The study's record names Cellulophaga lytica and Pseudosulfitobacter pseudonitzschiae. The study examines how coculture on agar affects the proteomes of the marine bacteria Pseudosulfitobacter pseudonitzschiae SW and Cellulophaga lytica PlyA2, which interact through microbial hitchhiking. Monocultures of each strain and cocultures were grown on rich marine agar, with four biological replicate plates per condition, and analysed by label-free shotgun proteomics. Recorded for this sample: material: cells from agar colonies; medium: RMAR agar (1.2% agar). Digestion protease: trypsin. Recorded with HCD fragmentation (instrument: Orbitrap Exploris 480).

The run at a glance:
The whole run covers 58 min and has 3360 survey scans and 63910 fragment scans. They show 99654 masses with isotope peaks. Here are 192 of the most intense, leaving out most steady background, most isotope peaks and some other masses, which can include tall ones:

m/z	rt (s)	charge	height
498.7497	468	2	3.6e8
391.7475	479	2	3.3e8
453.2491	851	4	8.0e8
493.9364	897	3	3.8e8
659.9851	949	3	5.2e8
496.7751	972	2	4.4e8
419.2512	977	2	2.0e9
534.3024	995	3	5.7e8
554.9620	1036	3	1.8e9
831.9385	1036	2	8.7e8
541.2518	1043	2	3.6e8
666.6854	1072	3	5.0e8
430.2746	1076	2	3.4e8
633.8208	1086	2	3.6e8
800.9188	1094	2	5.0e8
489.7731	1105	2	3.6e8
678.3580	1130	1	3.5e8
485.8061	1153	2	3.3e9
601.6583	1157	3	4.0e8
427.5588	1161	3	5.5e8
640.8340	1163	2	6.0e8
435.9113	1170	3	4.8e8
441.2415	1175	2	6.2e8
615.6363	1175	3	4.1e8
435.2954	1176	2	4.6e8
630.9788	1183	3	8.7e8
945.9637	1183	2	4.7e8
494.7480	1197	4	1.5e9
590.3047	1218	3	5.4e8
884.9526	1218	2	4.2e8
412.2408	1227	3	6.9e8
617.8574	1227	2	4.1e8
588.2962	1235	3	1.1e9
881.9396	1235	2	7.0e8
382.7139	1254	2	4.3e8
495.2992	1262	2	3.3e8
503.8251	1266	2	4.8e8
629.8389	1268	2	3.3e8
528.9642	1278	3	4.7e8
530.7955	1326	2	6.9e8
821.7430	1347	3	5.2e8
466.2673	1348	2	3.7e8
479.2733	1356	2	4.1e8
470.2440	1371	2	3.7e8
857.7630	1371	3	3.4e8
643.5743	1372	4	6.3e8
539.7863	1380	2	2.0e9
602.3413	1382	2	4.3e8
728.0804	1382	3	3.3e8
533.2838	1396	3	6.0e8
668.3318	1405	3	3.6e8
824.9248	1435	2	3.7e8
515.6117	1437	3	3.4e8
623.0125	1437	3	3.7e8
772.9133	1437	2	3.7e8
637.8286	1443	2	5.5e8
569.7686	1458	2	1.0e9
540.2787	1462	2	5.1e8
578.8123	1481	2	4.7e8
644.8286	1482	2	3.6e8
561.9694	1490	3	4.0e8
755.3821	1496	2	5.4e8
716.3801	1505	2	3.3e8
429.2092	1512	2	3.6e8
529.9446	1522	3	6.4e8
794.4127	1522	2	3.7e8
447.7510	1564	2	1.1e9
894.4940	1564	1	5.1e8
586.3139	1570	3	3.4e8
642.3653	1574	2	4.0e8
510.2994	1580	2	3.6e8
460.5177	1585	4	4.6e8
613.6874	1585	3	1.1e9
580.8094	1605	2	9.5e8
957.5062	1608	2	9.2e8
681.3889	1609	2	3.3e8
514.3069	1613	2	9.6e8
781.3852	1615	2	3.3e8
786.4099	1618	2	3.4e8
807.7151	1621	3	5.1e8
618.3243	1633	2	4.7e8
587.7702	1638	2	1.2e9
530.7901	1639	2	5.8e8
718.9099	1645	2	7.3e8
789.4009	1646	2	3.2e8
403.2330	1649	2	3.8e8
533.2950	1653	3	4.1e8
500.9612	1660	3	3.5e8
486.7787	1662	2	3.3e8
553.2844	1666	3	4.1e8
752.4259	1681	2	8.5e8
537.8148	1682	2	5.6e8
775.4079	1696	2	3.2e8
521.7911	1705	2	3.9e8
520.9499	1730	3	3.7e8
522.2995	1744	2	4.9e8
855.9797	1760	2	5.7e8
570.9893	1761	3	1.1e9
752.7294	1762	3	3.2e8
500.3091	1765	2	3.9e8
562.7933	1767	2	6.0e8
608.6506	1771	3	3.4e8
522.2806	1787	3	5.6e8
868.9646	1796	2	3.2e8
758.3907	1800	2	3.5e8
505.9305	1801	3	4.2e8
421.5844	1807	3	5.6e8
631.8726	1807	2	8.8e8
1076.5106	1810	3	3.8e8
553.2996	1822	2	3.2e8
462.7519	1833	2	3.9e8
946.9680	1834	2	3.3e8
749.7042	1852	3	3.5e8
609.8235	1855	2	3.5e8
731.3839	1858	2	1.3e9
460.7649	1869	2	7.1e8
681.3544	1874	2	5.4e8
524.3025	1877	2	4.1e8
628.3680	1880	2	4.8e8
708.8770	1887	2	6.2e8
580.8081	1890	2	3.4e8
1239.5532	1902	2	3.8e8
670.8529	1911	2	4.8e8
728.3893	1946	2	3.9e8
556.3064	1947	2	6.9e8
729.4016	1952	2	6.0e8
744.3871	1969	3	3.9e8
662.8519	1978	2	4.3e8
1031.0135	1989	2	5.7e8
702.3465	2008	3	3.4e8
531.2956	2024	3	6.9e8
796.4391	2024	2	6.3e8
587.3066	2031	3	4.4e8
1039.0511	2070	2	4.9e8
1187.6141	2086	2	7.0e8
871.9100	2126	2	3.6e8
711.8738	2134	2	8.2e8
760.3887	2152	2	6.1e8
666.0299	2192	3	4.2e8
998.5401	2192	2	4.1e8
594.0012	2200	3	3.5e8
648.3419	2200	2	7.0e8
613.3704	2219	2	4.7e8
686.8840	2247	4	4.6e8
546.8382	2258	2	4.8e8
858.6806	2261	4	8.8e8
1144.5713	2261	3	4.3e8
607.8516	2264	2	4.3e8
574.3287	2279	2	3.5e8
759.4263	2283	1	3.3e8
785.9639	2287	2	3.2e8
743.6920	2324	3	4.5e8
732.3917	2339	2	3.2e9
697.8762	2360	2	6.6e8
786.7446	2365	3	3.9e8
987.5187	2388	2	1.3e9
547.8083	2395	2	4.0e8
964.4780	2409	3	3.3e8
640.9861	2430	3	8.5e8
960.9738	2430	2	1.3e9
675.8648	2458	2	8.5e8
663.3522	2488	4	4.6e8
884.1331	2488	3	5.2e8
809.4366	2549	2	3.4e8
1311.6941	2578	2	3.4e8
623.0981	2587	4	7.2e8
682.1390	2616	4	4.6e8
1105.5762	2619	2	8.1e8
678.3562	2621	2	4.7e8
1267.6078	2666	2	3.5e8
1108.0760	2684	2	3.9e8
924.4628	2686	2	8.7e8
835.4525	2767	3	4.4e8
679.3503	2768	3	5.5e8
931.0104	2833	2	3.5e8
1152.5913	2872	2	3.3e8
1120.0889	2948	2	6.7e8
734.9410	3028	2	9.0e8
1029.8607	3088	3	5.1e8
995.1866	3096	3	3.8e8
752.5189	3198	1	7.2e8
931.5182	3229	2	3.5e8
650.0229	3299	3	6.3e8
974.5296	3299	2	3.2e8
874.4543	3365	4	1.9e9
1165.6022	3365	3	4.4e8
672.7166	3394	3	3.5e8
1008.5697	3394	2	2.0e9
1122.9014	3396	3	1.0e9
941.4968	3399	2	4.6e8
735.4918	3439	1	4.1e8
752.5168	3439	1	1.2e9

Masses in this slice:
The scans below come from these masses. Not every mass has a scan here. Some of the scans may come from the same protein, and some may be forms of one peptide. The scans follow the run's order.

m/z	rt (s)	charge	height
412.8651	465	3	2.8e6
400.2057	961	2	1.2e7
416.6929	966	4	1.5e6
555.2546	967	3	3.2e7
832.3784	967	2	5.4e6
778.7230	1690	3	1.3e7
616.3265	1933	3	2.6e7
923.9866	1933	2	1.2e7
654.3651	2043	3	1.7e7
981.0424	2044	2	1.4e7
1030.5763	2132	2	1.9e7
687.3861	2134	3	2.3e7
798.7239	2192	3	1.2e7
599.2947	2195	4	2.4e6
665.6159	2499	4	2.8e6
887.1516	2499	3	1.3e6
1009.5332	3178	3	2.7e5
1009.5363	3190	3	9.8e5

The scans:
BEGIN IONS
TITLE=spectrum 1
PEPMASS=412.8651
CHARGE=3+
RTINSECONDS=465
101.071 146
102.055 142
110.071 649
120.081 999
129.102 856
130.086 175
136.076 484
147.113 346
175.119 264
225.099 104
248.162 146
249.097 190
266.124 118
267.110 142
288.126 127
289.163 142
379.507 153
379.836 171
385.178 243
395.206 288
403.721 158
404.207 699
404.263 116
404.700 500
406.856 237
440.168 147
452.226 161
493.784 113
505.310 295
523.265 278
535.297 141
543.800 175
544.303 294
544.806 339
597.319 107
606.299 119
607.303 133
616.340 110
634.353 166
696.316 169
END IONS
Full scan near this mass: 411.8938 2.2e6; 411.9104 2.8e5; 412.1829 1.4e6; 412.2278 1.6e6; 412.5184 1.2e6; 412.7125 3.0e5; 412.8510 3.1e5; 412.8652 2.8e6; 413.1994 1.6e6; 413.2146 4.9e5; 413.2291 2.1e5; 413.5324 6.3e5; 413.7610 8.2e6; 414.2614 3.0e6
Candidates:
#1 HQC[+71.0371]YETTKR | highly likely, 90%
From: Ferrochelatase (hemH, F0R9N5)
Fragment matches: y1 = 175.119, y3 = 404.263, y4 = 505.310, y5 = 634.353, b2 = 266.124, b3 = 440.168, y5-H2O = 616.340, b2-NH3 = 249.097, immonium Q = 101.071, immonium E = 102.055, immonium H = 110.071, immonium Y = 136.076

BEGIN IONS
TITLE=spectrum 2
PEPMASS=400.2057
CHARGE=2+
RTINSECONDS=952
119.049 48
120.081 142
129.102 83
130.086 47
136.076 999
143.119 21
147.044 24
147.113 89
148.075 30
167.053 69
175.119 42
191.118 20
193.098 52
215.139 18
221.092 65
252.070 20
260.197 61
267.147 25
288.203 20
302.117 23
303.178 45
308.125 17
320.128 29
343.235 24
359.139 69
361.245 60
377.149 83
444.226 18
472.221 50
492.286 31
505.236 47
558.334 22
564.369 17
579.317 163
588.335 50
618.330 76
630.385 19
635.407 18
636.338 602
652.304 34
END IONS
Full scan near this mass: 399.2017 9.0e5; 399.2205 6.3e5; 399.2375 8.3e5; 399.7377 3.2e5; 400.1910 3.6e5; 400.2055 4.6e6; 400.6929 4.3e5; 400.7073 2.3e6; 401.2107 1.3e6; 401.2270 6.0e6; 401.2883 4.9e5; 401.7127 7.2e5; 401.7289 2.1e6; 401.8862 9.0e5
Candidates:
#1 YGSMTIK | almost certain, 99%
From: Ferrochelatase (hemH, F0R9N5)
Fragment matches: y1 = 147.113, y2 = 260.197, y3 = 361.245, y4 = 492.286, y5 = 579.317, y6 = 636.338, b2 = 221.092, b3 = 308.125, y1-H2O = 129.102, y1-NH3 = 130.086, y3-H2O = 343.235, y6-H2O = 618.330, a2 = 193.098, TI internal = 215.139, SMT-H2O internal = 302.117, SMT internal = 320.128, GSMT internal = 377.149, immonium Y = 136.076

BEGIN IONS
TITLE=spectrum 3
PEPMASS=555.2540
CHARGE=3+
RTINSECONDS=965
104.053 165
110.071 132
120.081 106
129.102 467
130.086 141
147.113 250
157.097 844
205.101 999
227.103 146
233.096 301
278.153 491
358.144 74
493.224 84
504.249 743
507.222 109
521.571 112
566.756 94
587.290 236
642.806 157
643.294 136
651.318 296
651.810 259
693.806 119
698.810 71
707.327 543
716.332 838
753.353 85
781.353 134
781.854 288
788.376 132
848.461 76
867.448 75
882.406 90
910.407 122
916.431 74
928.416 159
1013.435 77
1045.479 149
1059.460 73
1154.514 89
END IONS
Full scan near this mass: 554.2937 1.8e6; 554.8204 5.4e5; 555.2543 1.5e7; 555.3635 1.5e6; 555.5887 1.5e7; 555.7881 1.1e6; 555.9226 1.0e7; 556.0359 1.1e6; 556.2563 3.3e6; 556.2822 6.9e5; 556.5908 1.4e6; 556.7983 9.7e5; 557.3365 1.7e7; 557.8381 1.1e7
Candidates:
#1 TMEEKEQHFPEMK | almost certain, 99%
From: Ferrochelatase (hemH, F0R9N5)
Fragment matches: y1 = 147.113, y2 = 278.153, y4 = 504.249, y5 = 651.318, y6 = 788.376, y7 = 916.431, y8 = 1045.479, y9++ = 587.290, y10++ = 651.810, y11++ = 716.332, y12++ = 781.854, y12+++ = 521.571, b2 = 233.096, b8 = 1013.435, b8++ = 507.222, b11++ = 693.806, y1-H2O = 129.102, y1-NH3 = 130.086, y10-H2O++ = 642.806, y10-NH3++ = 643.294, y11-H2O++ = 707.327, a2 = 205.101, PE internal = 227.103, PEM internal = 358.144, immonium M = 104.053, immonium H = 110.071, immonium F = 120.081

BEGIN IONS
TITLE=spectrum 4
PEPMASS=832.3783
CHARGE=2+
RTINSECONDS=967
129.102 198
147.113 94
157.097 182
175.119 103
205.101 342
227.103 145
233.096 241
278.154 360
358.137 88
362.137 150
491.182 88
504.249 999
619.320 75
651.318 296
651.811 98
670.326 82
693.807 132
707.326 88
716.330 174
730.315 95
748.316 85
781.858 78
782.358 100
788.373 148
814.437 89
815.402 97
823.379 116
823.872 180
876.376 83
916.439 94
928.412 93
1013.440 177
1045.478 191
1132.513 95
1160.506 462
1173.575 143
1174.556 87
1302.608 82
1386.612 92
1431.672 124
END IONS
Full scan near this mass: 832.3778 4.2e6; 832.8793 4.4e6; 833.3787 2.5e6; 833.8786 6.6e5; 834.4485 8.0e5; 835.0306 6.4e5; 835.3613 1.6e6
The same neutral mass as scan 3, in a different charge state and at about the same time. The peaks in common include that scan's y4, y5, y6, y7, y8, y10++, y11++ and y12++.
Candidates:
#1 TMEEKEQHFPEMK | almost certain, 99%
From: Ferrochelatase (hemH, F0R9N5)
Fragment matches: y1 = 147.113, y2 = 278.154, y4 = 504.249, y5 = 651.318, y6 = 788.373, y7 = 916.439, y8 = 1045.478, y9 = 1173.575, y10 = 1302.608, y10++ = 651.811, y11 = 1431.672, y11++ = 716.330, y12++ = 781.858, b2 = 233.096, b3 = 362.137, b4 = 491.182, b6 = 748.316, b7 = 876.376, b8 = 1013.440, b9 = 1160.506, b11 = 1386.612, b11++ = 693.807, y1-H2O = 129.102, y11-H2O++ = 707.326, b6-H2O = 730.315, a2 = 205.101, a9 = 1132.513, parent-H2O++ = 823.379, parent-NH3++ = 823.872, PE internal = 227.103, y12++ 13C = 782.358

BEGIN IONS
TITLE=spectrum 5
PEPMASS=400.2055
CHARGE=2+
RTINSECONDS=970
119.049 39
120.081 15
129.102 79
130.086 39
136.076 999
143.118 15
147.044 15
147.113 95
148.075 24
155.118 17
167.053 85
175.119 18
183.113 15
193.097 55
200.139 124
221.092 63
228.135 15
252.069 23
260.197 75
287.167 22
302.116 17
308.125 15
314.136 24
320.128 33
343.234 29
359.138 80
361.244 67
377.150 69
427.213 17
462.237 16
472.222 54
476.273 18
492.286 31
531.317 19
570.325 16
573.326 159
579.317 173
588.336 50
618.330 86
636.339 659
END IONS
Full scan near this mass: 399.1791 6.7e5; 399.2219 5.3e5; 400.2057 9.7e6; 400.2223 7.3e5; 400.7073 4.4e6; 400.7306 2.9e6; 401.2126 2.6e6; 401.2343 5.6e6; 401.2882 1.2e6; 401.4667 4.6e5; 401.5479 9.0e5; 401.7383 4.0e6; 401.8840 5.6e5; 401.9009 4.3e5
The same precursor as scan 2 and at about the same time. The peaks in common include that scan's b2, b3, y1, y2, y3, y4, y5 and y6.
Candidates:
#1 YGSMTIK | almost certain, 99%
From: Ferrochelatase (hemH, F0R9N5)
Fragment matches: y1 = 147.113, y2 = 260.197, y3 = 361.244, y4 = 492.286, y5 = 579.317, y6 = 636.339, b2 = 221.092, b3 = 308.125, y1-H2O = 129.102, y1-NH3 = 130.086, y3-H2O = 343.234, y6-H2O = 618.330, a2 = 193.097, SMT-H2O internal = 302.116, SMT internal = 320.128, GSMT internal = 377.150, immonium Y = 136.076

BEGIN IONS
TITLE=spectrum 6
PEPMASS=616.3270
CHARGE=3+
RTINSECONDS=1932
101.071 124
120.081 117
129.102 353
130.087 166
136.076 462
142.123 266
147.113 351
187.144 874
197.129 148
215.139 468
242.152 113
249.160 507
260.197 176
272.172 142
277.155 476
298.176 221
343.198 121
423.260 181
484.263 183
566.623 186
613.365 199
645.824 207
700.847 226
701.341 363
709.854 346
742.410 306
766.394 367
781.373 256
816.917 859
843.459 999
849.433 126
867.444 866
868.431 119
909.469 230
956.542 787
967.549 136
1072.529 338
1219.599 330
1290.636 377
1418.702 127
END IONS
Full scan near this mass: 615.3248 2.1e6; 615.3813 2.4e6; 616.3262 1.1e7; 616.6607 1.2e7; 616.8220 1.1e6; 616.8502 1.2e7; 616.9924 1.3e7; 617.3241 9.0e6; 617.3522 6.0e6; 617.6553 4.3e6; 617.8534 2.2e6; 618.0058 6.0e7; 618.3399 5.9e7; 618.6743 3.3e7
Candidates:
#1 ITTLQAFYKNEDYLK | almost certain, 99%
From: Ferrochelatase (hemH, F0R9N5)
Fragment matches: y1 = 147.113, y2 = 260.197, y3 = 423.260, y6 = 781.373, y7 = 909.469, y8 = 1072.529, y9 = 1219.599, y10 = 1290.636, y10++ = 645.824, y11 = 1418.702, y11++ = 709.854, y12++ = 766.394, y13++ = 816.917, y14++ = 867.444, b2 = 215.139, y1-H2O = 129.102, y1-NH3 = 130.087, y11-H2O++ = 700.847, y11-NH3++ = 701.341, b2-H2O = 197.129, b3-H2O = 298.176, a2 = 187.144, LQ internal = 242.152, TLQ internal = 343.198, immonium Q = 101.071, immonium F = 120.081, immonium Y = 136.076
Probable co-eluting peptide: YLITEEVIPR (2+), giving y2 = 272.172, b2 = 277.155, y5 = 613.365, y6 = 742.410, y7 = 843.459, y8 = 956.542

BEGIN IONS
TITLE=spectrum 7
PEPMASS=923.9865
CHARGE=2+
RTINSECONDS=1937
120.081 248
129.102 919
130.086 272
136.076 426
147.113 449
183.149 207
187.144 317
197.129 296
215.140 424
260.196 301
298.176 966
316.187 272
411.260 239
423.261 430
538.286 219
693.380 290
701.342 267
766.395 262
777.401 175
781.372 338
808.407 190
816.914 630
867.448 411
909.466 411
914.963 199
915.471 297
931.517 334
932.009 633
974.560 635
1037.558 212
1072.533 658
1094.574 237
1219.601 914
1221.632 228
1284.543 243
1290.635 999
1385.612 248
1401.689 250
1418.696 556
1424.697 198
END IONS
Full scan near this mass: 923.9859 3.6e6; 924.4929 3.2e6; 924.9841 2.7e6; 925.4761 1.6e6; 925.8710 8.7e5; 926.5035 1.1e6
The same neutral mass as scan 6, at another charge and at about the same time. Shared peaks include that scan's y7, y8, y9, y10, y11, y12++, y13++ and y14++.
Candidates:
#1 ITTLQAFYKNEDYLK | almost certain, 99%
From: Ferrochelatase (hemH, F0R9N5)
Fragment matches: y1 = 147.113, y2 = 260.196, y3 = 423.261, y4 = 538.286, y6 = 781.372, y7 = 909.466, y8 = 1072.533, y9 = 1219.601, y10 = 1290.635, y11 = 1418.696, y12++ = 766.395, y13++ = 816.914, y14++ = 867.448, b2 = 215.140, b3 = 316.187, b12 = 1424.697, y1-H2O = 129.102, y1-NH3 = 130.086, y11-NH3 = 1401.689, y11-NH3++ = 701.342, y13-NH3++ = 808.407, b2-H2O = 197.129, b3-H2O = 298.176, b4-H2O = 411.260, a2 = 187.144, parent-NH3++ = 915.471, immonium F = 120.081, immonium Y = 136.076

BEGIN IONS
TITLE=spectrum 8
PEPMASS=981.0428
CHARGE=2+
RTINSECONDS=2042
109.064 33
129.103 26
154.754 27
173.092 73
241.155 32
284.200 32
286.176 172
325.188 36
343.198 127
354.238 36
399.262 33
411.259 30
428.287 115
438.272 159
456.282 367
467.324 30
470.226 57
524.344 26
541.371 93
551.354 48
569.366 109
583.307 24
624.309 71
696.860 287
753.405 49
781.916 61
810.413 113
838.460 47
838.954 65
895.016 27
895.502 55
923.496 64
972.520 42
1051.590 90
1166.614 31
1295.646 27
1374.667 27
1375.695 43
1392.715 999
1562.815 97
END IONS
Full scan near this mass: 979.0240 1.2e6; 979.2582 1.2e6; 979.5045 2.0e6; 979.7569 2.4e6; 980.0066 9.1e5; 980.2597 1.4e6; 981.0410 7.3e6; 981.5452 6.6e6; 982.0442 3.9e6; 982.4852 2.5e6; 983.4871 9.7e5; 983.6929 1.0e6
Candidates:
#1 TALLGIPEDKISVSFQSR | almost certain, 99%
From: Ferrochelatase (hemH, F0R9N5)
Fragment matches: y5 = 624.309, y7 = 810.413, y8 = 923.496, y9 = 1051.590, y10 = 1166.614, y11 = 1295.646, y12 = 1392.715, y12++ = 696.860, y13++ = 753.405, y14 = 1562.815, y14++ = 781.916, y15++ = 838.460, b2 = 173.092, b3 = 286.176, b4 = 399.262, b5 = 456.282, b6 = 569.366, y12-NH3 = 1375.695, b5-H2O = 438.272, b6-H2O = 551.354, a5 = 428.287, a6 = 541.371, parent-NH3++ = 972.520, PEDK internal = 470.226, PEDKI internal = 583.307, y15++ 13C = 838.954

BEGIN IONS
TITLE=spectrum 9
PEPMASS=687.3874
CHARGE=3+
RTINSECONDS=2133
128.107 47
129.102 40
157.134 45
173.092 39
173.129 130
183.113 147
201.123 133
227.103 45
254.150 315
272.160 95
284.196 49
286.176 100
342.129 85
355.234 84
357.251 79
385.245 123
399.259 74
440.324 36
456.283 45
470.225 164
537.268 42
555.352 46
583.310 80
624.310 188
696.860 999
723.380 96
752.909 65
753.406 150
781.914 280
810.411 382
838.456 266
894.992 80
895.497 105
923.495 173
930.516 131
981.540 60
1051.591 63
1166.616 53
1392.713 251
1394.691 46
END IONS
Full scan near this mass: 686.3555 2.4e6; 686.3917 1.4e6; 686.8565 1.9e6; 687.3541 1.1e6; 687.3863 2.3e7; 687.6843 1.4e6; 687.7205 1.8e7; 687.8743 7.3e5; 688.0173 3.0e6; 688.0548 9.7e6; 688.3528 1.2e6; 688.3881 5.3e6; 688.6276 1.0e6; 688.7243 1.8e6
Relative to scan 8, the neutral mass is about 99.07 Da heavier. Recurring here: scan 8's y8, y9, y10, y12, y12++, y13++, y14++ and y15++. Shifted by that mass: scan 8's b2 to 272.160 (b3 here), b3 to 385.245 (b4 here), b5 to 555.352 (b6 here).
Candidates:
#1 VTALLGIPEDKISVSFQSR | almost certain, 99%
From: Ferrochelatase (hemH, F0R9N5)
Fragment matches: y5 = 624.310, y6 = 723.380, y7 = 810.411, y8 = 923.495, y9 = 1051.591, y10 = 1166.616, y12 = 1392.713, y12++ = 696.860, y13++ = 753.406, y14++ = 781.914, y15++ = 838.456, y16++ = 894.992, y17++ = 930.516, b2 = 201.123, b3 = 272.160, b4 = 385.245, b6 = 555.352, b2-H2O = 183.113, b3-H2O = 254.150, a2 = 173.129, a4 = 357.251, TA internal = 173.092, PE internal = 227.103, LLG internal = 284.196, TAL internal = 286.176, PED internal = 342.129, ALLG internal = 355.234, TALL internal = 399.259, PEDK internal = 470.225, PEDKI internal = 583.310, y16++ 13C = 895.497

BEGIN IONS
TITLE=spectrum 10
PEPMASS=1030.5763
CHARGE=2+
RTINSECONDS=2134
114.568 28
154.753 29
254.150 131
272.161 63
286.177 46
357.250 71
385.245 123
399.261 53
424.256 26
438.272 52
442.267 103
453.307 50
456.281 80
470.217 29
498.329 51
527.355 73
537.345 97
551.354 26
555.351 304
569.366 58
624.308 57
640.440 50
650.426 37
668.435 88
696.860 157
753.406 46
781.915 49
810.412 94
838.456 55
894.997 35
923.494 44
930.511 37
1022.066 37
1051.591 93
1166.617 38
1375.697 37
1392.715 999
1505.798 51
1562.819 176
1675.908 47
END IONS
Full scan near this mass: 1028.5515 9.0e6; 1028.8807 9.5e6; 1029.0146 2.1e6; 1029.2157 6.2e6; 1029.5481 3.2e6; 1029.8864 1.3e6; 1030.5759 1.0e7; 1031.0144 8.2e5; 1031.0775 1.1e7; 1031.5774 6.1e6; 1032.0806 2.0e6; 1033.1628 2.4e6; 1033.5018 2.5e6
Same neutral mass as scan 9, in a different charge state and at about the same time. Recurring here: that scan's y10, y12, y12++, y13++, y14++, y15++, y16++ and y17++.
Candidates:
#1 VTALLGIPEDKISVSFQSR | almost certain, 99%
From: Ferrochelatase (hemH, F0R9N5)
Fragment matches: y5 = 624.308, y7 = 810.412, y8 = 923.494, y9 = 1051.591, y10 = 1166.617, y12 = 1392.715, y12++ = 696.860, y13 = 1505.798, y13++ = 753.406, y14 = 1562.819, y14++ = 781.915, y15 = 1675.908, y15++ = 838.456, y16++ = 894.997, y17++ = 930.511, b3 = 272.161, b4 = 385.245, b5 = 498.329, b6 = 555.351, b7 = 668.435, y12-NH3 = 1375.697, b3-H2O = 254.150, b6-H2O = 537.345, b7-H2O = 650.426, a4 = 357.250, a6 = 527.355, a7 = 640.440, parent-NH3++ = 1022.066, TAL internal = 286.177, TALL internal = 399.261

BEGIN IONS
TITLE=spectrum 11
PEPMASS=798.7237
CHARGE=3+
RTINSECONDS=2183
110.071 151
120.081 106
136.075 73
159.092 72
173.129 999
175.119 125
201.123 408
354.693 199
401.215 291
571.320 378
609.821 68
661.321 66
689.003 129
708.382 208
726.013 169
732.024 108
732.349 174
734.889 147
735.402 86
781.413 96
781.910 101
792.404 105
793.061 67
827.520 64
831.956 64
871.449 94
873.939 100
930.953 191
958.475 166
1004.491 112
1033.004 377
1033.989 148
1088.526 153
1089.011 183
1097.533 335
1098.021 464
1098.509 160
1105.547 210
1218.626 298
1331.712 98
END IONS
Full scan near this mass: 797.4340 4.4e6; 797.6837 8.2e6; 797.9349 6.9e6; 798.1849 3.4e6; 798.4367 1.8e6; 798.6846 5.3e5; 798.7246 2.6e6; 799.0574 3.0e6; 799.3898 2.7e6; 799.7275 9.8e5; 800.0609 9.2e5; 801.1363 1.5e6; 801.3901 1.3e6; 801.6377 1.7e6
Candidates:
#1 SLEGFNYDHILFSYHGIPER | almost certain, 99%
From: Ferrochelatase (hemH, F0R9N5)
Fragment matches: y1 = 175.119, y3 = 401.215, y5 = 571.320, y6 = 708.382, y6++ = 354.693, y7 = 871.449, y8 = 958.475, y9 = 1105.547, y10 = 1218.626, y10++ = 609.821, y11 = 1331.712, y12++ = 734.889, y13++ = 792.404, y14++ = 873.939, y15++ = 930.953, y16++ = 1004.491, y17++ = 1033.004, y17+++ = 689.003, y18++ = 1097.533, b2 = 201.123, y9-NH3 = 1088.526, y18-NH3++ = 1089.011, a2 = 173.129, immonium H = 110.071, immonium F = 120.081, immonium Y = 136.075

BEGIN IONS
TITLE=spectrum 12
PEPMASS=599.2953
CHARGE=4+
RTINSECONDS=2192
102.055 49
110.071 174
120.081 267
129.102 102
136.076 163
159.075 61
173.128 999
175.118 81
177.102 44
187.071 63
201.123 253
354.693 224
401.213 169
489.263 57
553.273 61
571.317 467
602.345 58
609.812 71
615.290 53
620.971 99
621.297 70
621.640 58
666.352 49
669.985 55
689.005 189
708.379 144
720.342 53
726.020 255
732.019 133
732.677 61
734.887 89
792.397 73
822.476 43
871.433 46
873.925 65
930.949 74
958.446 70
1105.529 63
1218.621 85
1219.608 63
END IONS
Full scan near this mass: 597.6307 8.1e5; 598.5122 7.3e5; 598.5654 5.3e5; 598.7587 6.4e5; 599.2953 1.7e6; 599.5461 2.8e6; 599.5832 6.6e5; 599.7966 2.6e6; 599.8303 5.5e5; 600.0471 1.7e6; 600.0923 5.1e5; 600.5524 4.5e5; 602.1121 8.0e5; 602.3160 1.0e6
The same neutral mass as scan 11, in a different charge state and at about the same time. Recurring here: scan 11's y9, y10, y10++, y12++, y13++, y14++, y15++ and y17+++.
Candidates:
#1 SLEGFNYDHILFSYHGIPER | almost certain, 99%
From: Ferrochelatase (hemH, F0R9N5)
Fragment matches: y1 = 175.118, y3 = 401.213, y5 = 571.317, y6 = 708.379, y6++ = 354.693, y7 = 871.433, y9 = 1105.529, y9++ = 553.273, y10 = 1218.621, y10++ = 609.812, y11++ = 666.352, y12++ = 734.887, y13++ = 792.397, y14++ = 873.925, y15++ = 930.949, y15+++ = 620.971, y16+++ = 669.985, y17+++ = 689.005, y18+++ = 732.019, b2 = 201.123, a2 = 173.128, EG-CO internal = 159.075, EG internal = 187.071, immonium E = 102.055, immonium H = 110.071, immonium F = 120.081, immonium Y = 136.076

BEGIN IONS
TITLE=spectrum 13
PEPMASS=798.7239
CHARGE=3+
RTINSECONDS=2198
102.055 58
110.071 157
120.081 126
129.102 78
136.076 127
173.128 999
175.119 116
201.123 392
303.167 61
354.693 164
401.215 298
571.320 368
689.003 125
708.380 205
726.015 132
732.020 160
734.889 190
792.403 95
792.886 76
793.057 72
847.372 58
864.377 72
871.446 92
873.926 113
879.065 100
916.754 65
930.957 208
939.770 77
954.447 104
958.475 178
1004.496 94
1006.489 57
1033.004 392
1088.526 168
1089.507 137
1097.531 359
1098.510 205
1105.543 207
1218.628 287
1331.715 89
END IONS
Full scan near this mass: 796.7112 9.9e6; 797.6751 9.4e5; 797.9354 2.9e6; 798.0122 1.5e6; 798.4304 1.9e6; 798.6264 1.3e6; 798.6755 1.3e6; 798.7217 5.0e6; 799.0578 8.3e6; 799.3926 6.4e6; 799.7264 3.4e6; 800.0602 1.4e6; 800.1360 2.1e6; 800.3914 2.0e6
The same precursor as scan 11 and at about the same time. Recurring here: scan 11's y12++, y13++, y14++, y15++, y16++, y17++, y17+++ and y18++.
Candidates:
#1 SLEGFNYDHILFSYHGIPER | almost certain, 99%
From: Ferrochelatase (hemH, F0R9N5)
Fragment matches: y1 = 175.119, y3 = 401.215, y5 = 571.320, y6 = 708.380, y6++ = 354.693, y7 = 871.446, y8 = 958.475, y9 = 1105.543, y10 = 1218.628, y11 = 1331.715, y12++ = 734.889, y13++ = 792.403, y14++ = 873.926, y15++ = 930.957, y16++ = 1004.496, y17++ = 1033.004, y17+++ = 689.003, y18++ = 1097.531, y18+++ = 732.020, b2 = 201.123, y9-NH3 = 1088.526, a2 = 173.128, immonium E = 102.055, immonium H = 110.071, immonium F = 120.081, immonium Y = 136.076

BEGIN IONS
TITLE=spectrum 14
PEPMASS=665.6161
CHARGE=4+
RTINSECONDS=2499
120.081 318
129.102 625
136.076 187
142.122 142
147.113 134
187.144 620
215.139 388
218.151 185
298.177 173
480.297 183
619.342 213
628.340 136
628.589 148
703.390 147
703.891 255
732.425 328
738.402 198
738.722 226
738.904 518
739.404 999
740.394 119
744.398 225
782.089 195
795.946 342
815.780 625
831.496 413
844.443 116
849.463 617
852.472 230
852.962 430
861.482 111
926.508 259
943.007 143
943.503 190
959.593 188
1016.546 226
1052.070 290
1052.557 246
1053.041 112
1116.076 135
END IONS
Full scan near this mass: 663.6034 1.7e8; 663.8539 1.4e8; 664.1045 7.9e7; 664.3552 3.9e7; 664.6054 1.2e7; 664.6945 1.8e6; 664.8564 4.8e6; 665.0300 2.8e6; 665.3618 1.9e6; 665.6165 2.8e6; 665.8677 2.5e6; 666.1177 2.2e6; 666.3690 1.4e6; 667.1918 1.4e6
Relative to scan 6, the neutral mass is about 812.48 Da heavier. The peaks in common include scan 6's b2 and y1. Moved by the same mass, divided by the ion's charge: that scan's y10++ to 1052.070 (y18++ here), y11++ to 1116.076 (y19++ here).
Candidates:
#1 ITTLQAFYKNEDYLKVLSNSIAK | almost certain, 99%
From: Ferrochelatase (hemH, F0R9N5)
Fragment matches: y1 = 147.113, y2 = 218.151, y6 = 619.342, y7 = 732.425, y8 = 831.496, y9 = 959.593, y9++ = 480.297, y15++ = 861.482, y16++ = 943.007, y17++ = 1016.546, y18++ = 1052.070, y19++ = 1116.076, y19+++ = 744.398, y20+++ = 782.089, y21+++ = 815.780, y22+++ = 849.463, b2 = 215.139, y1-H2O = 129.102, y15-H2O++ = 852.472, y15-NH3++ = 852.962, b3-H2O = 298.177, a2 = 187.144, immonium F = 120.081, immonium Y = 136.076, y16++ 13C = 943.503

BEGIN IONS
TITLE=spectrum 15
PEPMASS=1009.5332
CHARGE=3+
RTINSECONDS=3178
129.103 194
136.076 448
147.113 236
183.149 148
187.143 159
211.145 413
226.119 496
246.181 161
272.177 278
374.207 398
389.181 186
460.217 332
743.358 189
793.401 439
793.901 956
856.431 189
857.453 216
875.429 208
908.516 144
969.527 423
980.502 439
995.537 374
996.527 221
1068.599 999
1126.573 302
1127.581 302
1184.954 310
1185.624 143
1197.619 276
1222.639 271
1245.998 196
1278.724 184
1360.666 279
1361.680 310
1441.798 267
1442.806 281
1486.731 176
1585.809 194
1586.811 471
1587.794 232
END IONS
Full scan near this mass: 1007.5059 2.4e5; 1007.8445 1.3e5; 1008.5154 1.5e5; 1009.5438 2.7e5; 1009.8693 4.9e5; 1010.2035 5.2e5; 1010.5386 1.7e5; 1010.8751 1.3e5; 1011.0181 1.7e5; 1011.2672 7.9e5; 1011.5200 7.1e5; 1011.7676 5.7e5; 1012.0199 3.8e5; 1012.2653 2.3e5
Candidates:
#1 DKGVDEVLLVPLYPQYAMSSFETVVVK | almost certain, 99%
From: Ferrochelatase (hemH, F0R9N5)
Fragment matches: y1 = 147.113, y2 = 246.181, y8 = 908.516, y9 = 995.537, y10 = 1126.573, y11 = 1197.619, y12 = 1360.666, y14 = 1585.809, y14++ = 793.401, b7 = 743.358, b8 = 856.431, b9 = 969.527, b10 = 1068.599, b12 = 1278.724, b13 = 1441.798, y1-H2O = 129.103, b2-H2O = 226.119, PL-CO internal = 183.149, PL internal = 211.145, PLY internal = 374.207, YPQ internal = 389.181, PQYA internal = 460.217, immonium Y = 136.076, y10 13C = 1127.581, y12 13C = 1361.680, b13 13C = 1442.806

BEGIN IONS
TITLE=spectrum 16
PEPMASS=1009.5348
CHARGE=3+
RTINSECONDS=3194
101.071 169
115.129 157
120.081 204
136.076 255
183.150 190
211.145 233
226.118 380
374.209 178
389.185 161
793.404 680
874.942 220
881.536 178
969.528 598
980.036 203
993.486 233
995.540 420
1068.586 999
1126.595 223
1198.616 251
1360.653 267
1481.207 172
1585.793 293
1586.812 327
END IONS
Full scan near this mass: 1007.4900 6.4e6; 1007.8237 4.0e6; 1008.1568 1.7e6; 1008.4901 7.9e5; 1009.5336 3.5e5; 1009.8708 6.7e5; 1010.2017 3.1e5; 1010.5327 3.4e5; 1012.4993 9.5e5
The same precursor as scan 15 and at about the same time. Recurring here: scan 15's b9, b10, y9, y10, y14 and y14++.
Candidates:
#1 DKGVDEVLLVPLYPQYAMSSFETVVVK | about even, 60%
From: Ferrochelatase (hemH, F0R9N5), if the peptide is right
Fragment matches: y9 = 995.540, y10 = 1126.595, y14 = 1585.793, y14++ = 793.404, y15++ = 874.942, b9 = 969.528, b10 = 1068.586, b2-H2O = 226.118, PL-CO internal = 183.150, PL internal = 211.145, PLY internal = 374.209, YPQ internal = 389.185, immonium Q = 101.071, immonium F = 120.081, immonium Y = 136.076

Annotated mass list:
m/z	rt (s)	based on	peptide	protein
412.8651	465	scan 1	HQC[+71.0371]YETTKR	hemH
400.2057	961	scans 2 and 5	YGSMTIK	hemH
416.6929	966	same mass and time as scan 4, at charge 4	TMEEKEQHFPEMK	hemH
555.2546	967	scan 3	TMEEKEQHFPEMK	hemH
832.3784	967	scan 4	TMEEKEQHFPEMK	hemH
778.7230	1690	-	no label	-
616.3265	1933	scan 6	ITTLQAFYKNEDYLK	hemH
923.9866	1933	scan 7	ITTLQAFYKNEDYLK	hemH
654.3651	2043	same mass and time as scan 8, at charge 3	TALLGIPEDKISVSFQSR	hemH
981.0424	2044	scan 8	TALLGIPEDKISVSFQSR	hemH
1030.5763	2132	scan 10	VTALLGIPEDKISVSFQSR	hemH
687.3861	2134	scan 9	VTALLGIPEDKISVSFQSR	hemH
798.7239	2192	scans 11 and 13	SLEGFNYDHILFSYHGIPER	hemH
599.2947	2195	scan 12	SLEGFNYDHILFSYHGIPER	hemH
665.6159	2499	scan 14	ITTLQAFYKNEDYLKVLSNSIAK	hemH
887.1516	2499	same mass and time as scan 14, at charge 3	ITTLQAFYKNEDYLKVLSNSIAK	hemH
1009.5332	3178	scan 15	DKGVDEVLLVPLYPQYAMSSFETVVVK	hemH
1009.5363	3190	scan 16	DKGVDEVLLVPLYPQYAMSSFETVVVK (uncertain)	hemH, if the peptide is right

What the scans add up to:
- Scans 1, 2, 3, 4, 5, 6, 7, 8, 9, 10, 11, 12, 13, 14 and 15: 9 peptides of Ferrochelatase (hemH, F0R9N5). These scans cover residues 97-103, 111-193 and 225-252 of its 343 residues. Scan 16 may belong here too.